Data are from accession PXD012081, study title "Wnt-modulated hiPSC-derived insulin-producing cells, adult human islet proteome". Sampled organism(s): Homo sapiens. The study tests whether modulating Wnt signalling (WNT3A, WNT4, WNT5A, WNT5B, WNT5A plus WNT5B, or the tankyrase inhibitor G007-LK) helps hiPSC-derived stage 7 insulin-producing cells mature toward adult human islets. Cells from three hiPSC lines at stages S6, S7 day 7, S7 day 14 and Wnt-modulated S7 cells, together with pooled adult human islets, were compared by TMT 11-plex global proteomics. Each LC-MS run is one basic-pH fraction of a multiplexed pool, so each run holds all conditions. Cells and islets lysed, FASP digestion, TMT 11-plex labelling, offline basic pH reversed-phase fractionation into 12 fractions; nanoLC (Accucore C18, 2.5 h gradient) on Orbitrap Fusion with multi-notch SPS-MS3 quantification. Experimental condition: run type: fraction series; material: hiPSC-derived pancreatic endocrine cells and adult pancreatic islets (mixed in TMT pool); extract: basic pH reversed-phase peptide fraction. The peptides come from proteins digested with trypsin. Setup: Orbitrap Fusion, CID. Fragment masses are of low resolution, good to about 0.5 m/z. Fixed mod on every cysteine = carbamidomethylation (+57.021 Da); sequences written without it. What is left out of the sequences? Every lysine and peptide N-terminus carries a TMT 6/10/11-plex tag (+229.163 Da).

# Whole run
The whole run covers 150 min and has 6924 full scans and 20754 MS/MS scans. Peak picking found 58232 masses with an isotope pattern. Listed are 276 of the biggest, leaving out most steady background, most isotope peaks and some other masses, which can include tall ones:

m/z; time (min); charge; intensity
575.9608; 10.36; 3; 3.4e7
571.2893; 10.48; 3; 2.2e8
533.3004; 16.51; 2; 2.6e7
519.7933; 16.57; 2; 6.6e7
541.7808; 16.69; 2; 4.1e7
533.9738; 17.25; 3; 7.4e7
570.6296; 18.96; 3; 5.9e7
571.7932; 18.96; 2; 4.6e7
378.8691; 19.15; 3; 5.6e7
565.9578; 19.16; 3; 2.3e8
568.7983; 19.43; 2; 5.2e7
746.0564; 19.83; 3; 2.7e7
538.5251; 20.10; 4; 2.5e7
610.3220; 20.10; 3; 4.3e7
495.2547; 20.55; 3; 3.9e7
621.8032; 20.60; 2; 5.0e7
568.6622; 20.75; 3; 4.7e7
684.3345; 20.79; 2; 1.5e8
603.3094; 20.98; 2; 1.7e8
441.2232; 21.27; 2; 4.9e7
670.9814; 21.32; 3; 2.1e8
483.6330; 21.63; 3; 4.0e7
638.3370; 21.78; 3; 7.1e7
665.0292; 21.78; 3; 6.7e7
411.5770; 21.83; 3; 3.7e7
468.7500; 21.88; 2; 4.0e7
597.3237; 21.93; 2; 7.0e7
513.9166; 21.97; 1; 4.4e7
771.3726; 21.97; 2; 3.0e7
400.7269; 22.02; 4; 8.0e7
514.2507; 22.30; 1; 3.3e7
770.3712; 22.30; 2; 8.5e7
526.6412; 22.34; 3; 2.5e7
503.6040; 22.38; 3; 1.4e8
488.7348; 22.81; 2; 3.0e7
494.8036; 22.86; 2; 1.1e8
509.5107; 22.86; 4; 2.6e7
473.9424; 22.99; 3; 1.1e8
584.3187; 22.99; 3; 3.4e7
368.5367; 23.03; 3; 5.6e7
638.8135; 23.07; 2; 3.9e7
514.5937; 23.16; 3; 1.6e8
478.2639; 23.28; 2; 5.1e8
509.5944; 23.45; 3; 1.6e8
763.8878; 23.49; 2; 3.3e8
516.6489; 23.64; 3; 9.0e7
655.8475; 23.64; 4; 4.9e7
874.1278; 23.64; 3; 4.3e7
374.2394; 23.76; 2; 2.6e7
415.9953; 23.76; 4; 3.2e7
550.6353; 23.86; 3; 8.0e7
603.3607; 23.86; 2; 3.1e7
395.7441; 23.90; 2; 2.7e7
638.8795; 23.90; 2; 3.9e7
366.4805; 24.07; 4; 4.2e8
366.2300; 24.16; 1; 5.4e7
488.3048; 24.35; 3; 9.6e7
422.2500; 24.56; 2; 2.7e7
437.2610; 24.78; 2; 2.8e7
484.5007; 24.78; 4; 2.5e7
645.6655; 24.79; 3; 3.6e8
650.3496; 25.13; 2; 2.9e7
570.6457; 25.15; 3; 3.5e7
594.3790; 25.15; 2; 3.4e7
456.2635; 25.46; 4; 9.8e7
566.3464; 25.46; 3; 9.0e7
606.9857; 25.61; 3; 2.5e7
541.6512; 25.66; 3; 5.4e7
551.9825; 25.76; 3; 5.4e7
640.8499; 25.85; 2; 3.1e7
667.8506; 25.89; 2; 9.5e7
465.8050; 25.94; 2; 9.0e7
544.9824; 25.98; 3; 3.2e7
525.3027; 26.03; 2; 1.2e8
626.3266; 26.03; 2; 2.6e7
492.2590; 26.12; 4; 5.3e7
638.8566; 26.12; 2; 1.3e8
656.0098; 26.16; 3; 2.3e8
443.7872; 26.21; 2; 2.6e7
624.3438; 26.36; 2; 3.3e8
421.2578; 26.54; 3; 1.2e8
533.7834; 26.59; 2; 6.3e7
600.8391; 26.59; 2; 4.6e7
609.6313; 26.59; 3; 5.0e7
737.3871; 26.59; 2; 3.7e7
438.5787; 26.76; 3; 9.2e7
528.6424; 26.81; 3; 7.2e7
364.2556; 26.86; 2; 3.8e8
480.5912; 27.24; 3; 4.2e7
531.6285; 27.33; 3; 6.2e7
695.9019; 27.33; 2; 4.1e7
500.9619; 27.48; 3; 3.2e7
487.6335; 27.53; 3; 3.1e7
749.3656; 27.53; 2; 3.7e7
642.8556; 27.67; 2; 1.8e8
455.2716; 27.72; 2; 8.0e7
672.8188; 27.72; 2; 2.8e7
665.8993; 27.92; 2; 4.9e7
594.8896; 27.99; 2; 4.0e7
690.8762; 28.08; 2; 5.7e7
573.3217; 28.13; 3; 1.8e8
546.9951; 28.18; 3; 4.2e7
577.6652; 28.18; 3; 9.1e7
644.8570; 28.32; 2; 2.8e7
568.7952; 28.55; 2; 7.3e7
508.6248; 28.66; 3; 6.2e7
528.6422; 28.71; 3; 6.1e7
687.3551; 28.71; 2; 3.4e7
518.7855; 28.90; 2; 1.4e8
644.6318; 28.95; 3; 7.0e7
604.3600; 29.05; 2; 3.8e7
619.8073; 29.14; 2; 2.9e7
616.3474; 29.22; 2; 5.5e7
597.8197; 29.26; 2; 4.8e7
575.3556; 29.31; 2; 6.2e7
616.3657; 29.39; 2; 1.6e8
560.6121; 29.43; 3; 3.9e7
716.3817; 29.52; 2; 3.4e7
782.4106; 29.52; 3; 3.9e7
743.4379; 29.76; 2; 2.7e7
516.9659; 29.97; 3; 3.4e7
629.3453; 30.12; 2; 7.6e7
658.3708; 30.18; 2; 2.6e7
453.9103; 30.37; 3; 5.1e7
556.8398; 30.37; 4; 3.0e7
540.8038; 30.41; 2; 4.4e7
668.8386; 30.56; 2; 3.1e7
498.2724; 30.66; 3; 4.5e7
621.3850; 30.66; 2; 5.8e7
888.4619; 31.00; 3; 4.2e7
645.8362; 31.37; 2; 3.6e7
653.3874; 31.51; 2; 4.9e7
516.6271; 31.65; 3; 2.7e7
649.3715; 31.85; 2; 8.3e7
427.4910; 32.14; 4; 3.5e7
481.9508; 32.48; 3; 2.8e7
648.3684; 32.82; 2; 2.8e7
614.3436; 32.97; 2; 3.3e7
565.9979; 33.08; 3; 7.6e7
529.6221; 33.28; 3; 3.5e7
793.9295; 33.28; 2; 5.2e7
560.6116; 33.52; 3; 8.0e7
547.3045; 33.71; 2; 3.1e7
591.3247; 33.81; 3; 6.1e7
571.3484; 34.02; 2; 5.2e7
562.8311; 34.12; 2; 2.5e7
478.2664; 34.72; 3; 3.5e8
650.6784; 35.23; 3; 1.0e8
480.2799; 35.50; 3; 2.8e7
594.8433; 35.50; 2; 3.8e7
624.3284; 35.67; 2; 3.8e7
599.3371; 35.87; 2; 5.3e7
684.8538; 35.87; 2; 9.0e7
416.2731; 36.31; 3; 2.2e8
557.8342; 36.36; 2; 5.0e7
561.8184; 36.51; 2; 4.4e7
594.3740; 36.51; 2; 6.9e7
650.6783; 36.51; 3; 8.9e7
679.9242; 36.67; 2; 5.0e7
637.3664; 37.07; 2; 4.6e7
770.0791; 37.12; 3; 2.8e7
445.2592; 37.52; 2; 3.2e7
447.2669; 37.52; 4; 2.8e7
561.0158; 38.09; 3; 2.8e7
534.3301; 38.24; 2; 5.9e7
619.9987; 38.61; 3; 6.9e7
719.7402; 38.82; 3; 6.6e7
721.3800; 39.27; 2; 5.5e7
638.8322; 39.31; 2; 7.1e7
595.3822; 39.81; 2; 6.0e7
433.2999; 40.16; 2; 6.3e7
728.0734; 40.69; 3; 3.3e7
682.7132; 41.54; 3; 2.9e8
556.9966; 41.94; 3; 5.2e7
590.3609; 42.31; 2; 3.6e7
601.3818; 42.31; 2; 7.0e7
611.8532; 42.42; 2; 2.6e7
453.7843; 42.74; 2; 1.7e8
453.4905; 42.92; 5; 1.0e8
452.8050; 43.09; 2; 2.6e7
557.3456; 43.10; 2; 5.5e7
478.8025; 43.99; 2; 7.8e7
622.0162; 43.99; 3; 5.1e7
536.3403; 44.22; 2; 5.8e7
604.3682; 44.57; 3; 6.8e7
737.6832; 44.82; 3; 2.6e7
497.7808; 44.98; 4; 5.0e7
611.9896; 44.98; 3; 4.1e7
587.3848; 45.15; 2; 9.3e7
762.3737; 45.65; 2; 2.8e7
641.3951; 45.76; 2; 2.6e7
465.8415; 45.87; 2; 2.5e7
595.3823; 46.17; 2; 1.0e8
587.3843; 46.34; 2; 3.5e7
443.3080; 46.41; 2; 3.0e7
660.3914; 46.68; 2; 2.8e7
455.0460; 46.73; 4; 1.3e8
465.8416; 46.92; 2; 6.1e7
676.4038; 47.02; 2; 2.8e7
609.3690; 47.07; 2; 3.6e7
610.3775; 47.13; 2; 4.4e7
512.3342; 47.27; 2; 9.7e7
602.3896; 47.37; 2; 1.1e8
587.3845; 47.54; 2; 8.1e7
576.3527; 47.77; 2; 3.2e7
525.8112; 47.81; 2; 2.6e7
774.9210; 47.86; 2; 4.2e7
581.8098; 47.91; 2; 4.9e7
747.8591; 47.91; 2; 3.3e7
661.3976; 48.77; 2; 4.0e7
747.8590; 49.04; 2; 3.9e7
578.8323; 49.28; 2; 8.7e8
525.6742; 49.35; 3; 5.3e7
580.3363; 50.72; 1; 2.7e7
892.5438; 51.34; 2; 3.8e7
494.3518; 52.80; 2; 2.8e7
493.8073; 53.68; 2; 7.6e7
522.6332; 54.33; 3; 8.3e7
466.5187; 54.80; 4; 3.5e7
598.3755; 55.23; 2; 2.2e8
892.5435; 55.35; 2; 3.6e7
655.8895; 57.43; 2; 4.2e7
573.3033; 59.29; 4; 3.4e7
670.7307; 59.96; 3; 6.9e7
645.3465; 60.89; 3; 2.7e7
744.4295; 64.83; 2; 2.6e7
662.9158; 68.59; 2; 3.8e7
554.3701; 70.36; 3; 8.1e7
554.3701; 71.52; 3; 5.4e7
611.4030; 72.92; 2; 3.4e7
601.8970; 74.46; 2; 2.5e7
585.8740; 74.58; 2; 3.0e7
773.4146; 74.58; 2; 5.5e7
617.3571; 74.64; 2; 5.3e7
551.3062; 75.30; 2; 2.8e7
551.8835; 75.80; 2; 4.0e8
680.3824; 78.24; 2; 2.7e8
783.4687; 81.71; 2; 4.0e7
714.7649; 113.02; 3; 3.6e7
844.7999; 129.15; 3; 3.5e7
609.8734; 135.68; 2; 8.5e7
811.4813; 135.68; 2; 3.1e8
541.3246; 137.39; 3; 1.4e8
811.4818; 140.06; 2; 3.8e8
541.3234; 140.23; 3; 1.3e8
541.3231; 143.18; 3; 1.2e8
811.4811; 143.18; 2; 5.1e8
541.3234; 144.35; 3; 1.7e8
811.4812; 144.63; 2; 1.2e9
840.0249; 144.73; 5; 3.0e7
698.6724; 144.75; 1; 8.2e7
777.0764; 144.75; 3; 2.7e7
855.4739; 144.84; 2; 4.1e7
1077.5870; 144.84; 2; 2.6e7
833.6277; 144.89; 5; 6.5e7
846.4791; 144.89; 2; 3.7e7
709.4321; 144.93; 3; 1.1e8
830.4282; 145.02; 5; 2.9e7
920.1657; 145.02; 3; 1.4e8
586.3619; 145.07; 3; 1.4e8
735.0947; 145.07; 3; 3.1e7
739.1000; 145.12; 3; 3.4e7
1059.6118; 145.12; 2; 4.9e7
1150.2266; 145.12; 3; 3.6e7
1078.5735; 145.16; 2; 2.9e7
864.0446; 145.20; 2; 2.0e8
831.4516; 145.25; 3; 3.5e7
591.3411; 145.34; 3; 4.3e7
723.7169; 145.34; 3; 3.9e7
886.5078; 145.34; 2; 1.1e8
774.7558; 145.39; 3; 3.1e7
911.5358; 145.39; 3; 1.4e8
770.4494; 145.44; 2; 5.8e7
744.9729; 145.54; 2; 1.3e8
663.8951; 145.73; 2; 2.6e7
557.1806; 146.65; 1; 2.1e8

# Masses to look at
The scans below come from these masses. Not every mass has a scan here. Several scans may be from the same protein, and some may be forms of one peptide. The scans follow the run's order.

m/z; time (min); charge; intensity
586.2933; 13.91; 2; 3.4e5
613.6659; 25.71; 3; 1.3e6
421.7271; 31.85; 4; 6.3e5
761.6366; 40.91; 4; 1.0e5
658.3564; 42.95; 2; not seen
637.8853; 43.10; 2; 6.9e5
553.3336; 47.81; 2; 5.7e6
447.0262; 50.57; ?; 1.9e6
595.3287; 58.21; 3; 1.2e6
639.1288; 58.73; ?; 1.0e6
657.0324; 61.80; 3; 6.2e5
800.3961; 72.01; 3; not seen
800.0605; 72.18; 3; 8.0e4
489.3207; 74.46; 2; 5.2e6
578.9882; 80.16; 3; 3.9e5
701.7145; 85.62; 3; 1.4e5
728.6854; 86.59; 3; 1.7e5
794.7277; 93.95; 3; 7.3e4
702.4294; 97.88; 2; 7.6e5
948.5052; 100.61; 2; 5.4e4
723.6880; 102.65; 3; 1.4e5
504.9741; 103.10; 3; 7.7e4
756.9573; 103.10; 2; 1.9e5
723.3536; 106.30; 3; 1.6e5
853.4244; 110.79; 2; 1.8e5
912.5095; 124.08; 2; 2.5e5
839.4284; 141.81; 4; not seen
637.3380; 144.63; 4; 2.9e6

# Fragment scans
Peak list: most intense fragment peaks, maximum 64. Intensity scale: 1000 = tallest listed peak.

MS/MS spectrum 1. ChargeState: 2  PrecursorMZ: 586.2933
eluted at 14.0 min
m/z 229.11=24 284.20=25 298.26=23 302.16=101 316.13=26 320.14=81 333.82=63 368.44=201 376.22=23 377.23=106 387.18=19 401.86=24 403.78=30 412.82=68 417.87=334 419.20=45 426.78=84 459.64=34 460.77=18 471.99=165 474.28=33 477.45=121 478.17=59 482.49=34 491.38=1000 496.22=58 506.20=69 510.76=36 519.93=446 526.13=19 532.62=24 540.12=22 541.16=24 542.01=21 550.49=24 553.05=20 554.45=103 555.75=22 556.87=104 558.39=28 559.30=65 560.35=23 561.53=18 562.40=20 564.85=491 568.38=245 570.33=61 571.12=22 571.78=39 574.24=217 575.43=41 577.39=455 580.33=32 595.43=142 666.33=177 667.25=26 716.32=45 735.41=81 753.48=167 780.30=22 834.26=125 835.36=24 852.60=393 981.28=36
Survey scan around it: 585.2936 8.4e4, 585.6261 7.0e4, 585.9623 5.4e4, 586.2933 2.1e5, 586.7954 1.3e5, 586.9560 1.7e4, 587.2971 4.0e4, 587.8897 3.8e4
Proposed sequence: HEVASVEGD
Conf.: 0.99
Source protein: Nondiscriminating glutamyl-tRNA synthetase EARS2, mitochondrial (EARS2, Q5JPH6)
Ion assignments:
- 320.14: y3 +EGD
- 419.20: y4 +V
- 506.20: y5 +S
- 496.22: b2 +HE
- 595.43: b3 +V
- 666.33: b4 +A
- 753.48: b5 +S
- 377.23: b5^2
- 852.60: b6 +V
- 426.78: b6^2
- 491.38: b7^2 +E
- 519.93: b8^2 +G
- 302.16: y3-18
- 559.30: y6-18
- 735.41: b5-18
- 560.35: y6-18 13C
- 667.25: b4 13C

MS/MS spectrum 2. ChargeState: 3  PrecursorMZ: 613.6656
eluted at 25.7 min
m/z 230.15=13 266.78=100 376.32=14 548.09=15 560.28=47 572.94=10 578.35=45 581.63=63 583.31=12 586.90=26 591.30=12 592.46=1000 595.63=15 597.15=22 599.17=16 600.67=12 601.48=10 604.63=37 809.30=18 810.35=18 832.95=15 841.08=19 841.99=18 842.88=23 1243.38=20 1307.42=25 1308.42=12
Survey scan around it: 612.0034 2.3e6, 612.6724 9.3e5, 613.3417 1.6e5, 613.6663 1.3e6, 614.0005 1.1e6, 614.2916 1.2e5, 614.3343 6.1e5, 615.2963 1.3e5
Proposed sequence: YGM(ox)SPPGSVADKR
Conf.: 0.90
Source protein: Large ribosomal subunit protein uL24m (MRPL24, Q96A35)
Ion assignments:
- 266.78: y2^2 +KR
- 578.35: y9^2
- 1307.42: b11
- 1308.42: b11 13C

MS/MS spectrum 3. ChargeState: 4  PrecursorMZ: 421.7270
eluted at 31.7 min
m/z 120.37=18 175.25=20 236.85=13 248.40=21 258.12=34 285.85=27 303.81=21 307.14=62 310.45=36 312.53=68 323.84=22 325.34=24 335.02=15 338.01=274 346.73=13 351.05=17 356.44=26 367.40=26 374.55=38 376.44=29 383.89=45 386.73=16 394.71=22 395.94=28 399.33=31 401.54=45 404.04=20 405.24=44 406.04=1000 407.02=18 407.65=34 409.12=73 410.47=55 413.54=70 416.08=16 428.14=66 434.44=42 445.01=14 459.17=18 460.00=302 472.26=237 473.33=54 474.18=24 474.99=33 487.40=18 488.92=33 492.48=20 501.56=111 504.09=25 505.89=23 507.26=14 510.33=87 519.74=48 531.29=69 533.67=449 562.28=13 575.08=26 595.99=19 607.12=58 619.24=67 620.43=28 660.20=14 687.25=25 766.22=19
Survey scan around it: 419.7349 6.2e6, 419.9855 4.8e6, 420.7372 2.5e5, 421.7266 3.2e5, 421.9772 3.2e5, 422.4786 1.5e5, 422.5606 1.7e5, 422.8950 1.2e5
Proposed sequence: SKPM(ox)FFCHR
Conf.: 0.99
Source protein: AN1-type zinc finger protein 1 (ZFAND1, Q8TCF1)
Ion assignments:
- 175.25: y1 +R
- 472.26: y3 +CH
- 619.24: y4 +F
- 383.89: y5^2 +F
- 505.89: y7^2 +PM(ox)
- 338.01: b2^2 +SK
- 460.00: b4^2 +PM(ox)
- 533.67: b5^2 +F
- 473.33: y3 13C
- 620.43: y4 13C

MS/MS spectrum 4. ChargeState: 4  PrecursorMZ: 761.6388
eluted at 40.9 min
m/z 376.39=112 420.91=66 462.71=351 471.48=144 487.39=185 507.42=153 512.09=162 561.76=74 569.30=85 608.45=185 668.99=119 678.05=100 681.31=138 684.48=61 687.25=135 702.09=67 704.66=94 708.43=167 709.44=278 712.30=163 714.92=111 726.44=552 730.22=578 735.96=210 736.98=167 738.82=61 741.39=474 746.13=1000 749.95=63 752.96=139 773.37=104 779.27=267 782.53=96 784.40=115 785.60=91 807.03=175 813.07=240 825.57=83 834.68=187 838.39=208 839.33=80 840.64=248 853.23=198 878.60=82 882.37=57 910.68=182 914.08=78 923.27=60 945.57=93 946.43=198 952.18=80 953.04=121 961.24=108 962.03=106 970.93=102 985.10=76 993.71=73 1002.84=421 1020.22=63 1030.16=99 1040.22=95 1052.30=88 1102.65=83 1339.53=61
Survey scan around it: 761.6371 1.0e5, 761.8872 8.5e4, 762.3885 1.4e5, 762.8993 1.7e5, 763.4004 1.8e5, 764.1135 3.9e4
Proposed sequence: EQPQQTVIADHSLSASHM(ox)ETTMK
Conf.: 0.99
Source protein: THO complex subunit 5 (THOC5, Q13769)
Ion assignments:
- 376.39: y1 +K
- 507.42: y2 +M
- 608.45: y3 +T
- 709.44: y4 +T
- 838.39: y5 +E
- 561.76: y7^2 +HM(ox)
- 784.40: y12^2
- 569.30: y13^3 +H
- 910.68: y14^2 +D
- 1002.84: y16^2 +IA
- 668.99: y16^3
- 1052.30: y17^2 +V
- 702.09: y17^3
- 1102.65: y18^2 +T
- 487.39: b2 +EQ
- 420.91: b5^2 +PQQ
- 738.82: b11^2
- 782.53: b12^2 +S
- 882.37: b14^2 +LS
- 1030.16: b17^2 +ASH
- 813.07: b20^3 +M(ox)ET
- 993.71: y16-18^2
- 730.22: b11-18^2 or b18-18^3
- 840.64: b5 or b21-18^3
- 853.23: y13^2 or y21^3
- 839.33: y5 13C

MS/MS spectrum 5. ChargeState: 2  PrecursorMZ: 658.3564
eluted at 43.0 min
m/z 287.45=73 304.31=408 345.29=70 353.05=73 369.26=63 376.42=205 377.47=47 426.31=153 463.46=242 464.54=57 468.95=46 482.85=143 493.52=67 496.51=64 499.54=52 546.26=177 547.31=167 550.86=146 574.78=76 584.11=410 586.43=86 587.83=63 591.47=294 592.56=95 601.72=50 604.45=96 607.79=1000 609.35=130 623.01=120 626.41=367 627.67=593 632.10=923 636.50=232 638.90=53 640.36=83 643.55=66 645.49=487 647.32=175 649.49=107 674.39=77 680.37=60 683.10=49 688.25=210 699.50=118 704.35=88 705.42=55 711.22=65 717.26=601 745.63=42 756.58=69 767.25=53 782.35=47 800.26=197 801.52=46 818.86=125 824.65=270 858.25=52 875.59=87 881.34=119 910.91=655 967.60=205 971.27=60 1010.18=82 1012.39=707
Proposed sequence: DLGALTPDER
Conf.: 0.90
Source protein: Putative ATP-dependent RNA helicase DHX57 (DHX57, Q6P158)
Ion assignments:
- 304.31: y2 +ER
- 858.25: y8
- 971.27: y9 +L
- 586.43: b4
- 699.50: b5 +L
- 800.26: b6 +T
- 1012.39: b8 +PD
- 782.35: b6-18
- 649.49: prec-18^2

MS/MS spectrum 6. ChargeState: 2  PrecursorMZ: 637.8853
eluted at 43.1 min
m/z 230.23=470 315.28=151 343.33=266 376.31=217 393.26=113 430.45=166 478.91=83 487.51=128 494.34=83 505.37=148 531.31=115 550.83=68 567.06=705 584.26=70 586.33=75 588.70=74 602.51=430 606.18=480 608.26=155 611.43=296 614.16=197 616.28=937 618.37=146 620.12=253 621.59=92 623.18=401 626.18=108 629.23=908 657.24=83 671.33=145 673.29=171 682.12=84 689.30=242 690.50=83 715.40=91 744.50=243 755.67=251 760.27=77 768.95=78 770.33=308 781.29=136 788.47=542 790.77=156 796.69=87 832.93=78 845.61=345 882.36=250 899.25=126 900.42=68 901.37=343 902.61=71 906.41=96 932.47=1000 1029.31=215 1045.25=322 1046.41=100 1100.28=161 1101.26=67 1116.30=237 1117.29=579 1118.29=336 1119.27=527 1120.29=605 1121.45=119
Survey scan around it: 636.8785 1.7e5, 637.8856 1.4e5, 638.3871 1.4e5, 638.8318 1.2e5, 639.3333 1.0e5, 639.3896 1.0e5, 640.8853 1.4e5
Proposed sequence: LSTASVIQAR
Conf.: 0.99
Source protein: Hypermethylated in cancer 2 protein (HIC2, Q96JB3)
Ion assignments:
- 487.51: y4
- 586.33: y5 +V
- 673.29: y6 +S
- 744.50: y7 +A
- 845.61: y8 +T
- 932.47: y9 +S
- 343.33: b1 +L
- 430.45: b2 +S
- 531.31: b3 +T
- 602.51: b4 +A
- 689.30: b5 +S
- 788.47: b6 +V
- 901.37: b7 +I
- 584.26: b4-18
- 671.33: b5-18
- 315.28: a1
- 629.23: prec-18^2
- 690.50: b5 13C

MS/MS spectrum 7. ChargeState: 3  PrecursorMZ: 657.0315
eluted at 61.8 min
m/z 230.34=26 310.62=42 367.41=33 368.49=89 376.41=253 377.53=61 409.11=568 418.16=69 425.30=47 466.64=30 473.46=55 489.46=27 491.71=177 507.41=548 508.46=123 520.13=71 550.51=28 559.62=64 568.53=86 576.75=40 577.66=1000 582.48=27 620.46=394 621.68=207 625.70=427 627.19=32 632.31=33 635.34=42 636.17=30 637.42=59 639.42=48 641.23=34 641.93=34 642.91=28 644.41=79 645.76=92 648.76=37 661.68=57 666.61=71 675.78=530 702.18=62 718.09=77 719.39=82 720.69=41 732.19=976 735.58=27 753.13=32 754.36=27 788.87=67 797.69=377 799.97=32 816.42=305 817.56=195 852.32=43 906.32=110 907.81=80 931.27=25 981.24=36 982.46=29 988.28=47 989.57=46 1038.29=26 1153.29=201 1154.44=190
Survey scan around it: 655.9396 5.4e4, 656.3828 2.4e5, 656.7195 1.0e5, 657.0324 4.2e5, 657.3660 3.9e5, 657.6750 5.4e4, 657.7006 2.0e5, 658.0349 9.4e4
Proposed sequence: HEVASVEGDPVIMK
Conf.: 0.99
Source protein: Nondiscriminating glutamyl-tRNA synthetase EARS2, mitochondrial (EARS2, Q5JPH6)
Ion assignments:
- 376.41: y1 +K
- 507.41: y2 +M
- 620.46: y3 +I
- 719.39: y4 +V
- 816.42: y5 +P
- 409.11: y5^2
- 367.41: b1 +H
- 852.32: b6
- 491.71: b7^2 +E
- 577.66: b9^2 +GD
- 625.70: b10^2 +P
- 675.78: b11^2 +V
- 732.19: b12^2 +I
- 797.69: b13^2 +M
- 368.49: b5-18^2
- 568.53: b9-18^2
- 377.53: y1 13C
- 508.46: y2 13C
- 817.56: y5 13C

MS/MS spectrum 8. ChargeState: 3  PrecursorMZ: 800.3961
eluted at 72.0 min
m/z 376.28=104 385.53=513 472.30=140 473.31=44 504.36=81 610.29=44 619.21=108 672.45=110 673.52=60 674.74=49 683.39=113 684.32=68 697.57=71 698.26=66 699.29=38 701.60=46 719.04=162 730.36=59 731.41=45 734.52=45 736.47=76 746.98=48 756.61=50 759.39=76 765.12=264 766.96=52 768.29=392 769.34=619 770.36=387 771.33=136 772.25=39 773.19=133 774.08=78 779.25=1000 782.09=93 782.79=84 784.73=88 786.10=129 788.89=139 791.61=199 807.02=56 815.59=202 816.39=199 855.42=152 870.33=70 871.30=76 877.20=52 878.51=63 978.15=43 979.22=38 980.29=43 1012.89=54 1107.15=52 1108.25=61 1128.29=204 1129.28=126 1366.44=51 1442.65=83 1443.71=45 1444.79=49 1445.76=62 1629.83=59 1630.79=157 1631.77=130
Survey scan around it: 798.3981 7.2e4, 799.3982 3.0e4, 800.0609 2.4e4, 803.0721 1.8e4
Proposed sequence: DAWQM(ox)TEEEYTPPAGAK via the M+1 peak
Conf.: 0.95
Source protein: Proteasome adapter and scaffold protein ECM29 (ECPAS, Q5VYK3)
Ion assignments:
- 376.28: y1 +K
- 504.36: y3 +GA
- 672.45: y5 +PA
- 769.34: y6 +P
- 385.53: y6^2
- 870.33: y7 +T
- 730.36: b4
- 619.21: b8^2
- 683.39: b9^2 +E
- 765.12: b10^2 +Y
- 1629.83: b11 +T
- 815.59: b11^2
- 673.52: y5 13C
- 770.36: y6 13C

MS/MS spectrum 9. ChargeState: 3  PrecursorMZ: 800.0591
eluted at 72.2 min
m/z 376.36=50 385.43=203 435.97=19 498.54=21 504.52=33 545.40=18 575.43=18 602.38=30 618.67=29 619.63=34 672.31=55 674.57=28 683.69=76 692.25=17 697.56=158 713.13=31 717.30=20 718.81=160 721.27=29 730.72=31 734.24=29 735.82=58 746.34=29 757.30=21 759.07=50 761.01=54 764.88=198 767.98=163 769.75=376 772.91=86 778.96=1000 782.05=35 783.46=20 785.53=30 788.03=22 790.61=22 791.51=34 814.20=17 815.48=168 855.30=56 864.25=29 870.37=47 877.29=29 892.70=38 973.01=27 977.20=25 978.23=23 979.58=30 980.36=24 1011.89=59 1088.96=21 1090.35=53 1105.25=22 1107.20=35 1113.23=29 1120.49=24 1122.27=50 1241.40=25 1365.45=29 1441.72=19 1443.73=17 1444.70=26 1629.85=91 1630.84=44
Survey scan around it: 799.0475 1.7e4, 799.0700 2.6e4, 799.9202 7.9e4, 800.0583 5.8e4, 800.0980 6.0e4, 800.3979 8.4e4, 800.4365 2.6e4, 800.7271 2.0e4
Proposed sequence: DAWQM(ox)TEEEYTPPAGAK
Conf.: 0.99
Source protein: Proteasome adapter and scaffold protein ECM29 (ECPAS, Q5VYK3)
Ion assignments:
- 376.36: y1 +K
- 504.52: y3 +GA
- 575.43: y4 +A
- 672.31: y5 +P
- 769.75: y6 +P
- 385.43: y6^2
- 870.37: y7 +T
- 602.38: b3 +DAW
- 877.29: b5 +QM(ox)
- 1365.45: b9
- 764.88: b10^2 +Y
- 1629.85: b11 +T
- 815.48: b11^2
- 1011.89: b16^2
- 1630.84: b11 13C

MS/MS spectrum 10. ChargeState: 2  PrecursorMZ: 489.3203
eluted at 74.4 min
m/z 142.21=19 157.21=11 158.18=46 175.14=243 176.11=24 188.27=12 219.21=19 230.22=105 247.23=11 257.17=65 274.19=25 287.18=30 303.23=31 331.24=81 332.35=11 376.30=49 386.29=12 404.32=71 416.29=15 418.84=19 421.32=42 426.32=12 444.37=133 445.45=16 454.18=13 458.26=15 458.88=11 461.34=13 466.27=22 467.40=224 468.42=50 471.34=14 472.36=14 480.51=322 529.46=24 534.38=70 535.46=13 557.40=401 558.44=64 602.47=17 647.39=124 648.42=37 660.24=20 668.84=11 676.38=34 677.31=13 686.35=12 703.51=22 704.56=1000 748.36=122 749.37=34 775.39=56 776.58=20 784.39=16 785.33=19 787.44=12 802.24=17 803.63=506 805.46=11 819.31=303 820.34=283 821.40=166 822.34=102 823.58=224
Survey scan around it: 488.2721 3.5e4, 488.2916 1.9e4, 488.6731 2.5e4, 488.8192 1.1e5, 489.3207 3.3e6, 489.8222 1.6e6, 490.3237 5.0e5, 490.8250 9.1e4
Proposed sequence: unknown

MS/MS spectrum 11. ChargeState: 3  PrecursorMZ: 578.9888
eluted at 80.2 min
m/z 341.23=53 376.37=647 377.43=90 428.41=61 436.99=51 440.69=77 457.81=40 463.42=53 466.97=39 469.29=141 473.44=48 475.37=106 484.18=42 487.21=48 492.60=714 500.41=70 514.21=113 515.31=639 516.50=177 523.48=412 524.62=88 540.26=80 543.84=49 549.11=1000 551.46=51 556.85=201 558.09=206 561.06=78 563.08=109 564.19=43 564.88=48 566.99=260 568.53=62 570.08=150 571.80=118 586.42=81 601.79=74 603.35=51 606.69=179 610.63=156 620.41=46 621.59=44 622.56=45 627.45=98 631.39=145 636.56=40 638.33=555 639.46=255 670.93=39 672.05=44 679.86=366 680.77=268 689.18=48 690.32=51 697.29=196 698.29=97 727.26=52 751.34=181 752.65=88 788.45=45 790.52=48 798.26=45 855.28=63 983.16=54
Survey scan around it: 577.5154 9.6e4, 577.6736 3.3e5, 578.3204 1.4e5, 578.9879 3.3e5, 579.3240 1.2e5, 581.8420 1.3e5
Proposed sequence: DAVPDQQLDFK via the M+1 peak
Conf.: 0.99
Source protein: Putative ATP-dependent RNA helicase DHX57 (DHX57, Q6P158)
Ion assignments:
- 376.37: y1 +K
- 523.48: y2 +F
- 638.33: y3 +D
- 751.34: y4 +L
- 610.63: y8^2
- 515.31: b3 +DAV
- 727.26: b5 +PD
- 428.41: b6^2 +Q
- 492.60: b7^2 +Q
- 549.11: b8^2 +L
- 606.69: b9^2 +D
- 679.86: b10^2 +F
- 620.41: y3-18
- 377.43: y1 13C
- 516.50: b3 13C
- 524.62: y2 13C
- 639.46: y3 13C

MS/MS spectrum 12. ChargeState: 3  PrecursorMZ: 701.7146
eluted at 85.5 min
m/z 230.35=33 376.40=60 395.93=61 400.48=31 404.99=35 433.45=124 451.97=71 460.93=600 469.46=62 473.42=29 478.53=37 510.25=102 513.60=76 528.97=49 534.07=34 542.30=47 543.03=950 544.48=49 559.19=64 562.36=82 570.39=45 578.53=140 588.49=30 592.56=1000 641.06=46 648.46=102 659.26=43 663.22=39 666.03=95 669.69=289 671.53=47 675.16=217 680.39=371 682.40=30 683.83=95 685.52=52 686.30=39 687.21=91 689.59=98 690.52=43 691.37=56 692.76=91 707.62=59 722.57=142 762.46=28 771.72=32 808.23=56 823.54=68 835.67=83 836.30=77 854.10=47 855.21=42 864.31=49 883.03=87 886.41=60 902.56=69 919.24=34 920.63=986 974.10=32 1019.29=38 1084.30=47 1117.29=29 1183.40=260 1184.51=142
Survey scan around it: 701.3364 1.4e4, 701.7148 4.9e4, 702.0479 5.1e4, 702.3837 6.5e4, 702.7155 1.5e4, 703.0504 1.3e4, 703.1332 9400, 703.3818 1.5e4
Proposed sequence: LHQVTFEVPTCEGK
Conf.: 0.99
Source protein: Synaptoporin (SYNPR, Q8TBG9)
Ion assignments:
- 376.40: y1 +K
- 433.45: y2 +G
- 562.36: y3 +E
- 722.57: y4 +C
- 823.54: y5 +T
- 920.63: y6 +P
- 460.93: y6^2
- 510.25: y7^2 +V
- 648.46: y9^2 +FE
- 707.62: b4
- 404.99: b5^2 +T
- 478.53: b6^2 +F
- 543.03: b7^2 +E
- 592.56: b8^2 +V
- 641.06: b9^2 +P
- 771.72: b11^2 +TC
- 836.30: b12^2 +E
- 544.48: y3-18
- 902.56: y6-18
- 689.59: b4-18

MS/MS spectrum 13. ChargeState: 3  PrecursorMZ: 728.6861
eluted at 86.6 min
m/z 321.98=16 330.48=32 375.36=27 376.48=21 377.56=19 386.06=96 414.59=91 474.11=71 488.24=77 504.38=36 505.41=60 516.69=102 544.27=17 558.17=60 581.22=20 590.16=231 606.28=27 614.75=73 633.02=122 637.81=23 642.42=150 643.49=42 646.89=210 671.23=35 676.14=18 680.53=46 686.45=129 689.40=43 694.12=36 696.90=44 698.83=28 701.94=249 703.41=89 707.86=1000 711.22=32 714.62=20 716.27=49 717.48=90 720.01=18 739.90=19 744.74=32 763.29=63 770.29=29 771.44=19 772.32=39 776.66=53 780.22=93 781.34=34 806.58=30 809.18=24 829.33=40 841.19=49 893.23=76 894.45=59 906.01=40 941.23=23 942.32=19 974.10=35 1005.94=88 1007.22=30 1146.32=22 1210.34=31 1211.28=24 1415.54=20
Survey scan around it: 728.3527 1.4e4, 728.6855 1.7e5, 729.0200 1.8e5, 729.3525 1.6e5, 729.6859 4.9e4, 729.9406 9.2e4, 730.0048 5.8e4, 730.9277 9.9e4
Proposed sequence: FQHQGFGM(ox)LLM(ox)EEAER
Conf.: 0.99
Source protein: Elongator complex protein 3 (ELP3, Q9H9T3)
Ion assignments:
- 633.02: y5
- 780.22: y6 +M(ox)
- 893.23: y7 +L
- 1210.34: y10 +GM(ox)L
- 707.86: y12^2 +GF
- 505.41: b2 +FQ
- 642.42: b3 +H
- 770.29: b4 +Q
- 386.06: b4^2
- 414.59: b5^2 +G
- 516.69: b7^2 +FG
- 590.16: b8^2 +M(ox)
- 1005.94: b15^2
- 643.49: b3 13C
- 771.44: b4 13C
- 781.34: y6 13C
- 1211.28: y10 13C

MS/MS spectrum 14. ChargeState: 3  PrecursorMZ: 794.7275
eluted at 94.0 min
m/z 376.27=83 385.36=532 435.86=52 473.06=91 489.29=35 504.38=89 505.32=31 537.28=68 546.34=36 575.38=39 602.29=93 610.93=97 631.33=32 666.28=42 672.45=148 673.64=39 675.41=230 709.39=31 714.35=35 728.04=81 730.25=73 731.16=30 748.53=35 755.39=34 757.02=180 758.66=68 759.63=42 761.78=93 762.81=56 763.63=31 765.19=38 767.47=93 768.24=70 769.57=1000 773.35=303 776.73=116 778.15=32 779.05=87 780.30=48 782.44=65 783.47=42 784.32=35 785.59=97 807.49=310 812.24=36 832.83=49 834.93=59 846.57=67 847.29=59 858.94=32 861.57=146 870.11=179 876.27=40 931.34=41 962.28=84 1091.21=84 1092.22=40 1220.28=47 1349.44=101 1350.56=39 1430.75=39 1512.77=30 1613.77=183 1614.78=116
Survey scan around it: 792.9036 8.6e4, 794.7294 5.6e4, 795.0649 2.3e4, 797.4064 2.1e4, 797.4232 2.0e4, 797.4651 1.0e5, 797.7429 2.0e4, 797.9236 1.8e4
Relative to scan 9, the neutral mass is about 15.99 Da lighter. The peaks in common include scan 9's b3, y1, y3, y4, y5, y6 and y6^2. Shifted by that mass, divided by the ion's charge: that scan's b5 to 861.57, b9 to 1349.44, b10^2 to 757.02, b11 to 1613.77, b11^2 to 807.49.
Proposed sequence: DAWQMTEEEYTPPAGAK
Conf.: 0.99
Source protein: Proteasome adapter and scaffold protein ECM29 (ECPAS, Q5VYK3)
Ion assignments:
- 376.27: y1 +K
- 504.38: y3 +GA
- 575.38: y4 +A
- 672.45: y5 +P
- 769.57: y6 +P
- 385.36: y6^2
- 435.86: y7^2 +T
- 761.78: y12^2
- 602.29: b3 +DAW
- 730.25: b4 +Q
- 861.57: b5 +M
- 962.28: b6 +T
- 610.93: b8^2 +EE
- 1349.44: b9 +E
- 675.41: b9^2
- 1512.77: b10 +Y
- 757.02: b10^2
- 1613.77: b11 +T
- 807.49: b11^2
- 666.28: b9-18^2
- 505.32: y3 13C
- 673.64: y5 13C
- 731.16: b4 13C
- 1350.56: b9 13C
- 1614.78: b11 13C

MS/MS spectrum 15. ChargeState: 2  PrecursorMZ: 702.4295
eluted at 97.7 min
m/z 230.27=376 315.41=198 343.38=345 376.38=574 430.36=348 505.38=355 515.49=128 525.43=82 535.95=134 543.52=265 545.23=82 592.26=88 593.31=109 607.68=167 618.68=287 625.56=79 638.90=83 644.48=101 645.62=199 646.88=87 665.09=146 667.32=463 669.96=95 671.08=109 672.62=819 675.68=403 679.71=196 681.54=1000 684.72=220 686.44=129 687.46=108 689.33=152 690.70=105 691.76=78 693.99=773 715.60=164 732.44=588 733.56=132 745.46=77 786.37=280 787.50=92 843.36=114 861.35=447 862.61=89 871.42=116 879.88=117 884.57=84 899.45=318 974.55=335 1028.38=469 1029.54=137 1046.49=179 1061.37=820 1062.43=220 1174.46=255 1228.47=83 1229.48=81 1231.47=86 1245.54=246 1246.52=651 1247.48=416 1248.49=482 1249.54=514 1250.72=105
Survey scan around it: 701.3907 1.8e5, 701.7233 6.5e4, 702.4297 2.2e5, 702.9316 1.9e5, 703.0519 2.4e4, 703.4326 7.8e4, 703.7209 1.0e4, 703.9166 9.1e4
Proposed sequence: LSLENLEK
Conf.: 0.99
Source protein: Phosphatidylinositide phosphatase SAC2 (INPP5F, Q9Y2H2)
Ion assignments:
- 376.38: y1 +K
- 505.38: y2 +E
- 732.44: y4 +NL
- 861.35: y5 +E
- 974.55: y6 +L
- 1061.37: y7 +S
- 343.38: b1 +L
- 430.36: b2 +S
- 543.52: b3 +L
- 672.62: b4 +E
- 786.37: b5 +N
- 899.45: b6 +L
- 1028.38: b7 +E
- 525.43: b3-18
- 315.41: a1
- 515.49: a3
- 733.56: y4 13C
- 787.50: b5 13C
- 1029.54: b7 13C
- 1062.43: y7 13C

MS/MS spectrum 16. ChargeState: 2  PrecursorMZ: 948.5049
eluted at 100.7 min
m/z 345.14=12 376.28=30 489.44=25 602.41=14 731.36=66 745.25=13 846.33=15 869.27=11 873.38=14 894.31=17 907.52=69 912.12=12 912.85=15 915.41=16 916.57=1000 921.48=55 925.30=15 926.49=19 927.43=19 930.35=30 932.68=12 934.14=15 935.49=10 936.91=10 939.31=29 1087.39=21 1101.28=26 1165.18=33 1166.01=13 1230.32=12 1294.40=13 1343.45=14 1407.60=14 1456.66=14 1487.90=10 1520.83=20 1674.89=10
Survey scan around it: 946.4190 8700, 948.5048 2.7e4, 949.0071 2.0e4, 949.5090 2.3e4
Proposed sequence: DM(ox)TSEQLDEILK
Conf.: 0.90
Source protein: Sodium/potassium-transporting ATPase subunit alpha-2 (ATP1A2, P50993)
Ion assignments:
- 376.28: y1 +K
- 489.44: y2 +L
- 602.41: y3 +I
- 731.36: y4 +E
- 1087.39: y7 +QLD
- 1407.60: b10
- 939.31: prec-18^2

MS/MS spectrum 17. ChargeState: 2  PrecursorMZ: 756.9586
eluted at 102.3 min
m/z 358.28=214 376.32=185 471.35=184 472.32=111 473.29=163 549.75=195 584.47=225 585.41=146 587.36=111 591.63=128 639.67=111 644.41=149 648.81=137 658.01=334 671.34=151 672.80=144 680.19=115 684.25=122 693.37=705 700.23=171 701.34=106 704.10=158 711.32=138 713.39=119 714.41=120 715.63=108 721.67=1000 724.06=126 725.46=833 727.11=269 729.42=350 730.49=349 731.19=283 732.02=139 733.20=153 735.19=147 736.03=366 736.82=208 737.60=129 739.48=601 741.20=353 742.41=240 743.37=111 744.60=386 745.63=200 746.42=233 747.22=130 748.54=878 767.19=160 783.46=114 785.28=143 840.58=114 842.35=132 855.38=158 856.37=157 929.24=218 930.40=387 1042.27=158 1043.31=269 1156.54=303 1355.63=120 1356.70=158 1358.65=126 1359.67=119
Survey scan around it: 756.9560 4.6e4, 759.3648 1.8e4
Proposed sequence: QLLSLAANGIQR
Conf.: 0.99
Source protein: Nucleoporin p58/p45 (NUP58, Q9BVL2)
Ion assignments:
- 473.29: y4
- 587.36: y5 +N
- 729.42: y7 +AA
- 842.35: y8 +L
- 358.28: b1 +Q
- 471.35: b2 +L
- 584.47: b3 +L
- 671.34: b4 +S
- 855.38: b6 +LA

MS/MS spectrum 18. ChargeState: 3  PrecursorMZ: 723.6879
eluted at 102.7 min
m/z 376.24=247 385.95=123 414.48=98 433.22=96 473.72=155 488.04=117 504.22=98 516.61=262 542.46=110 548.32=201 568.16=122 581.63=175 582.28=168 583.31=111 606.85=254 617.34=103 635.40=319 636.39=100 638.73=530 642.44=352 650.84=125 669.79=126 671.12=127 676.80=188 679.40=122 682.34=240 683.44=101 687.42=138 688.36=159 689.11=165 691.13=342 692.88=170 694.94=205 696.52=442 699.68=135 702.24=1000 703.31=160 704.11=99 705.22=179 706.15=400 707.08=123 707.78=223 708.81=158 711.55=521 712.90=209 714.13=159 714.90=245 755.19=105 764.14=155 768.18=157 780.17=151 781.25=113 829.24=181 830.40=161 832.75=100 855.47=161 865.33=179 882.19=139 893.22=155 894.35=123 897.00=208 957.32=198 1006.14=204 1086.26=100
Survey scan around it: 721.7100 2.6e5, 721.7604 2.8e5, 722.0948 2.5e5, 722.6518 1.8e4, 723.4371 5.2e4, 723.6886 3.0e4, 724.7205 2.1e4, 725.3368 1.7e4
Proposed sequence: FQHQGFGMLLM(ox)EEAER via the M+1 peak
Conf.: 0.98
Source protein: Elongator complex protein 3 (ELP3, Q9H9T3)
Ion assignments:
- 504.22: y4
- 780.17: y6 +M(ox)E
- 893.22: y7 +L
- 764.14: y13^2
- 642.44: b3 +FQH
- 385.95: b4^2 +Q
- 414.48: b5^2 +G
- 638.73: b9^2
- 694.94: b10^2 +L

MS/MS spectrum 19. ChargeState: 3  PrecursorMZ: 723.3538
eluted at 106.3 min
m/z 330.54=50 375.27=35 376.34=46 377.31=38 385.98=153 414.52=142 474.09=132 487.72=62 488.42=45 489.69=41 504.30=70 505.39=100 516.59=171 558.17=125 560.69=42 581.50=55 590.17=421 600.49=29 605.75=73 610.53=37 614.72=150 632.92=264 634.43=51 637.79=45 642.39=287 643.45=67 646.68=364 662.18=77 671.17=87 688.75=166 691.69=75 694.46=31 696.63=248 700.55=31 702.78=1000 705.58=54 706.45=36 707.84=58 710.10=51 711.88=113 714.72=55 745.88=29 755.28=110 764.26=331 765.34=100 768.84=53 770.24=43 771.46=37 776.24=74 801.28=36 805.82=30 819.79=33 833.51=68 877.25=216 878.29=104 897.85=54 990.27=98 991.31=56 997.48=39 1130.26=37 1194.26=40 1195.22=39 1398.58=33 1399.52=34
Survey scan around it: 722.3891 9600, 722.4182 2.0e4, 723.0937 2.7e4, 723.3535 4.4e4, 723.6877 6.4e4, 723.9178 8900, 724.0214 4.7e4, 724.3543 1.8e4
Compared with scan 13, this peptide measures about 16.00 Da lighter. Shared peaks include that scan's b2, b3, b4, b4^2, b5^2, b7^2, b8^2 and y5. Moved by the same mass, divided by the ion's charge: that scan's b15^2 to 997.48, y6 to 764.26, y7 to 877.25.
Proposed sequence: FQHQGFGM(ox)LLMEEAER
Conf.: 0.99
Source protein: Elongator complex protein 3 (ELP3, Q9H9T3)
Ion assignments:
- 375.27: y3 +AER
- 504.30: y4 +E
- 632.92: y5 +E
- 764.26: y6 +M
- 877.25: y7 +L
- 990.27: y8 +L
- 671.17: y11^2 +FGM(ox)
- 1398.58: y12 +G
- 505.39: b2 +FQ
- 642.39: b3 +H
- 770.24: b4 +Q
- 385.98: b4^2
- 414.52: b5^2 +G
- 516.59: b7^2 +FG
- 590.17: b8^2 +M(ox)
- 646.68: b9^2 +L
- 702.78: b10^2 +L
- 997.48: b15^2
- 755.28: y13-17^2 or y13-18^2
- 643.45: b3 13C
- 765.34: y6 13C
- 878.29: y7 13C
- 991.31: y8 13C
- 1399.52: y12 13C

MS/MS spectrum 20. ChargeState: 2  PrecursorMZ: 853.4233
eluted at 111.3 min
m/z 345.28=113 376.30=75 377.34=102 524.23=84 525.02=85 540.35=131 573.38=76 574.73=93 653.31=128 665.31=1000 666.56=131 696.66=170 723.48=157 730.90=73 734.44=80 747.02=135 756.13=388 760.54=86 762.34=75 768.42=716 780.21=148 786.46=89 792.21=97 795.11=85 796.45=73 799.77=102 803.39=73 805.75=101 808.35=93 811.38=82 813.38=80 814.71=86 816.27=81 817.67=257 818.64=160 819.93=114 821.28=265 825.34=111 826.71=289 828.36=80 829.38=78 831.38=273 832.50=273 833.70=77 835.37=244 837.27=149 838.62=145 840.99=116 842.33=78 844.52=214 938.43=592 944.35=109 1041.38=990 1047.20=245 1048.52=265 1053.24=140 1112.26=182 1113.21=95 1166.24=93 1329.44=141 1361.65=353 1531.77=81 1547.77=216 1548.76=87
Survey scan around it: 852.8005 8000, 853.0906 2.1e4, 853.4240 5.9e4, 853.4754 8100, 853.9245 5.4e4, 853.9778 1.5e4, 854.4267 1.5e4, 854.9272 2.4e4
Proposed sequence: FYLDTGDASNFAR
Conf.: 0.99
Source protein: Pancreatic triacylglycerol lipase (PNLIP, P16233)
Ion assignments:
- 665.31: y6
- 780.21: y7 +D
- 837.27: y8 +G
- 938.43: y9 +T
- 1053.24: y10 +D
- 1166.24: y11 +L
- 1329.44: y12 +Y
- 377.34: b1 +F
- 540.35: b2 +Y
- 653.31: b3 +L
- 768.42: b4 +D
- 1041.38: b7 +TGD
- 1112.26: b8 +A
- 1531.77: b12
- 762.34: y7-18
- 844.52: prec-18^2
- 1113.21: b8 13C

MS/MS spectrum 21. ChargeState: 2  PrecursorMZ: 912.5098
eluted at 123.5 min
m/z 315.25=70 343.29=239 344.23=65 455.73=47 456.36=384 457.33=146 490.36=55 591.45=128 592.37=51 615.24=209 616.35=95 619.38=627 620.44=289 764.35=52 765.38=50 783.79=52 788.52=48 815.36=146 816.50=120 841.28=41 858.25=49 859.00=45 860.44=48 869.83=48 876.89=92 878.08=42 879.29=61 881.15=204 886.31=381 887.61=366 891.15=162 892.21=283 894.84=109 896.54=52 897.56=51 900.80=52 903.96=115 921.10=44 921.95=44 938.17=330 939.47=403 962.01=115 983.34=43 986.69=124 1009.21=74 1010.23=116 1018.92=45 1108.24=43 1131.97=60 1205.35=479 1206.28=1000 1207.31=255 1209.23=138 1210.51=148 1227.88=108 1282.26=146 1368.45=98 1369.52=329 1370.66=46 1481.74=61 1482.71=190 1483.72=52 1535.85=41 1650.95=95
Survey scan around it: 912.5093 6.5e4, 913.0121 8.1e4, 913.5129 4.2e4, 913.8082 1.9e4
Proposed sequence: LLYPVAPPEPVEDR
Conf.: 0.99
Source protein: Ras GTPase-activating protein 1 (RASA1, P20936)
Ion assignments:
- 615.24: y5
- 841.28: y7 +PE
- 938.17: y8 +P
- 1009.21: y9 +A
- 1108.24: y10 +V
- 1205.35: y11 +P
- 1368.45: y12 +Y
- 1481.74: y13 +L
- 343.29: b1 +L
- 456.36: b2 +L
- 619.38: b3 +Y
- 815.36: b5 +PV
- 886.31: b6 +A
- 983.34: b7 +P
- 315.25: a1
- 591.45: a3
- 858.25: a6
- 457.33: b2 13C
- 616.35: y5 13C
- 620.44: b3 13C

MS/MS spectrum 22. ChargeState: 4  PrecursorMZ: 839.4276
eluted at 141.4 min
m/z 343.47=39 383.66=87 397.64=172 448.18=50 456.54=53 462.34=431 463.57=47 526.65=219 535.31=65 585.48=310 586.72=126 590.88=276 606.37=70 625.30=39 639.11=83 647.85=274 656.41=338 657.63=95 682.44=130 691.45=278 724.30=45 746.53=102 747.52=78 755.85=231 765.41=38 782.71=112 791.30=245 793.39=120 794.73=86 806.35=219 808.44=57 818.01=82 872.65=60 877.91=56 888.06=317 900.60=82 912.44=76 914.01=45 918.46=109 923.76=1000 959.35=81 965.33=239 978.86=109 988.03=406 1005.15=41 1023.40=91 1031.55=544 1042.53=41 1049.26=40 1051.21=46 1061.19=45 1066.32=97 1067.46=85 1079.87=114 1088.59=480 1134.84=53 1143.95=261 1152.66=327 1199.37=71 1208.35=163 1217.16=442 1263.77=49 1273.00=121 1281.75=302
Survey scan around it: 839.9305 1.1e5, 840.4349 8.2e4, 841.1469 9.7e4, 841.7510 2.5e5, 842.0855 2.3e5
Proposed sequence: LLEAHEEQN(deam)SEAYTEAVKEFDSISR
Conf.: 0.55
Other candidates: LLEAHEEQ(deam)NSEAYTEAVKEFDSISR (prob. 0.40)
The fragments leave the site open.
Source protein: Beta-soluble NSF attachment protein (NAPB, Q9H115)
Ion assignments for the first candidate:
- 462.34: y4
- 724.30: y6 +FD
- 1088.59: y17^2
- 1152.66: y18^2 +Q
- 1217.16: y19^2 +E
- 1281.75: y20^2 +E
- 900.60: y21^3 +H
- 1005.15: y24^3 +LEA
- 343.47: b1 +L
- 456.54: b2 +L
- 585.48: b3 +E
- 656.41: b4 +A
- 793.39: b5 +H
- 397.64: b5^2
- 526.65: b7^2 +EE
- 647.85: b9^2 +QN(deam)
- 791.30: b12^2 +SEA
- 923.76: b14^2 +YT
- 1023.40: b16^2 +EA
- 965.33: b21^3
- 914.01: y14-18^2
- 1208.35: y19-18^2
- 782.71: b12-18^2
- 755.85: b11^2 or y11^2

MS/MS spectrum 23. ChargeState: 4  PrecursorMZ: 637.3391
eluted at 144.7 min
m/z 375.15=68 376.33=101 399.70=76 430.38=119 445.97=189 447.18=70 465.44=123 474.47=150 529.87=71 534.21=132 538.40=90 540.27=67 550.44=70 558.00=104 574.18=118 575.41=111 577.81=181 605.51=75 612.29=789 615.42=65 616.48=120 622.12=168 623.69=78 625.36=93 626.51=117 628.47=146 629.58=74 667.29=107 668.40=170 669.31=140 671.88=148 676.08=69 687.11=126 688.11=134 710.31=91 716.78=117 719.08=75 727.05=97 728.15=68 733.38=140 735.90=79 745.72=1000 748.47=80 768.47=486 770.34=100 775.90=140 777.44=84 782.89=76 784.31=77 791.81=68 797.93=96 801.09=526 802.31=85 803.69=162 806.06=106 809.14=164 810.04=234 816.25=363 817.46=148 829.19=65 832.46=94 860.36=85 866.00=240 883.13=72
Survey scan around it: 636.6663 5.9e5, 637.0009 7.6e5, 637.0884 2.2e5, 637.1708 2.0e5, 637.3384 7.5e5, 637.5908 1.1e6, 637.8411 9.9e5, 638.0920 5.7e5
Proposed sequence: LEGDTALQGVSHIIVDEVHER
Conf.: 0.99
Source protein: Putative ATP-dependent RNA helicase DHX57 (DHX57, Q6P158)
Ion assignments:
- 540.27: y4
- 784.31: y6 +DE
- 667.29: y11^2
- 716.78: y12^2 +V
- 745.72: y13^2 +G
- 866.00: y15^2 +LQ
- 816.25: b6
- 775.90: b13^2
- 832.46: b14^2 +I

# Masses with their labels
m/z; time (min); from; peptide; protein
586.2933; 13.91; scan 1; HEVASVEGD; EARS2
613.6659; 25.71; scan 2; YGM(ox)SPPGSVADKR; MRPL24
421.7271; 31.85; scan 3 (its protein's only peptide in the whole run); SKPM(ox)FFCHR; ZFAND1 (rests on one peptide)
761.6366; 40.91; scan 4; EQPQQTVIADHSLSASHM(ox)ETTMK; THOC5
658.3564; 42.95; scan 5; DLGALTPDER; DHX57
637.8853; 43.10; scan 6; LSTASVIQAR; HIC2
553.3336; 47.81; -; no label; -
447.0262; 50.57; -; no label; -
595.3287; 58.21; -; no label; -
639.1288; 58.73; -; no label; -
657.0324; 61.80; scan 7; HEVASVEGDPVIMK; EARS2
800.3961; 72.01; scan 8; DAWQM(ox)TEEEYTPPAGAK via the M+1 peak; ECPAS
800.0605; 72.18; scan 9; DAWQM(ox)TEEEYTPPAGAK; ECPAS
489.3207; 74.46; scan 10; no label; -
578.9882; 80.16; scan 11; DAVPDQQLDFK via the M+1 peak; DHX57
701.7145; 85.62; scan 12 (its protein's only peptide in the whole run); LHQVTFEVPTCEGK; SYNPR (rests on one peptide)
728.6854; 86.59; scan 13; FQHQGFGM(ox)LLM(ox)EEAER; ELP3
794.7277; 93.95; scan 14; DAWQMTEEEYTPPAGAK; ECPAS
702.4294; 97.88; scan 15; LSLENLEK; INPP5F
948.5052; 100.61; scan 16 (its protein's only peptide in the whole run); DM(ox)TSEQLDEILK; ATP1A2 (rests on one peptide)
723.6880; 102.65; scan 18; FQHQGFGMLLM(ox)EEAER via the M+1 peak; ELP3
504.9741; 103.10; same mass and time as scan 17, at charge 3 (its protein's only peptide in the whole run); QLLSLAANGIQR; NUP58 (rests on one peptide)
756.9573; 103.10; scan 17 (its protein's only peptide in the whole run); QLLSLAANGIQR; NUP58 (rests on one peptide)
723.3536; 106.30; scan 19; FQHQGFGM(ox)LLMEEAER; ELP3
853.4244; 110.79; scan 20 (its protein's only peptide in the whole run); FYLDTGDASNFAR; PNLIP (rests on one peptide)
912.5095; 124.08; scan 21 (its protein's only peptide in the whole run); LLYPVAPPEPVEDR; RASA1 (rests on one peptide)
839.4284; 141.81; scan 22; LLEAHEEQN(deam)SEAYTEAVKEFDSISR (site uncertain); NAPB
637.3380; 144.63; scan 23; LEGDTALQGVSHIIVDEVHER; DHX57

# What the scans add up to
- Scans 1 and 7: 2 peptides of Nondiscriminating glutamyl-tRNA synthetase EARS2, mitochondrial (EARS2, Q5JPH6). These scans cover residues 208-221 of its 523 residues.
- Scans 5, 11 and 23: 3 peptides of Putative ATP-dependent RNA helicase DHX57 (DHX57, Q6P158). These scans cover residues 653-673, 791-801 and 1042-1051 of its 1386 residues.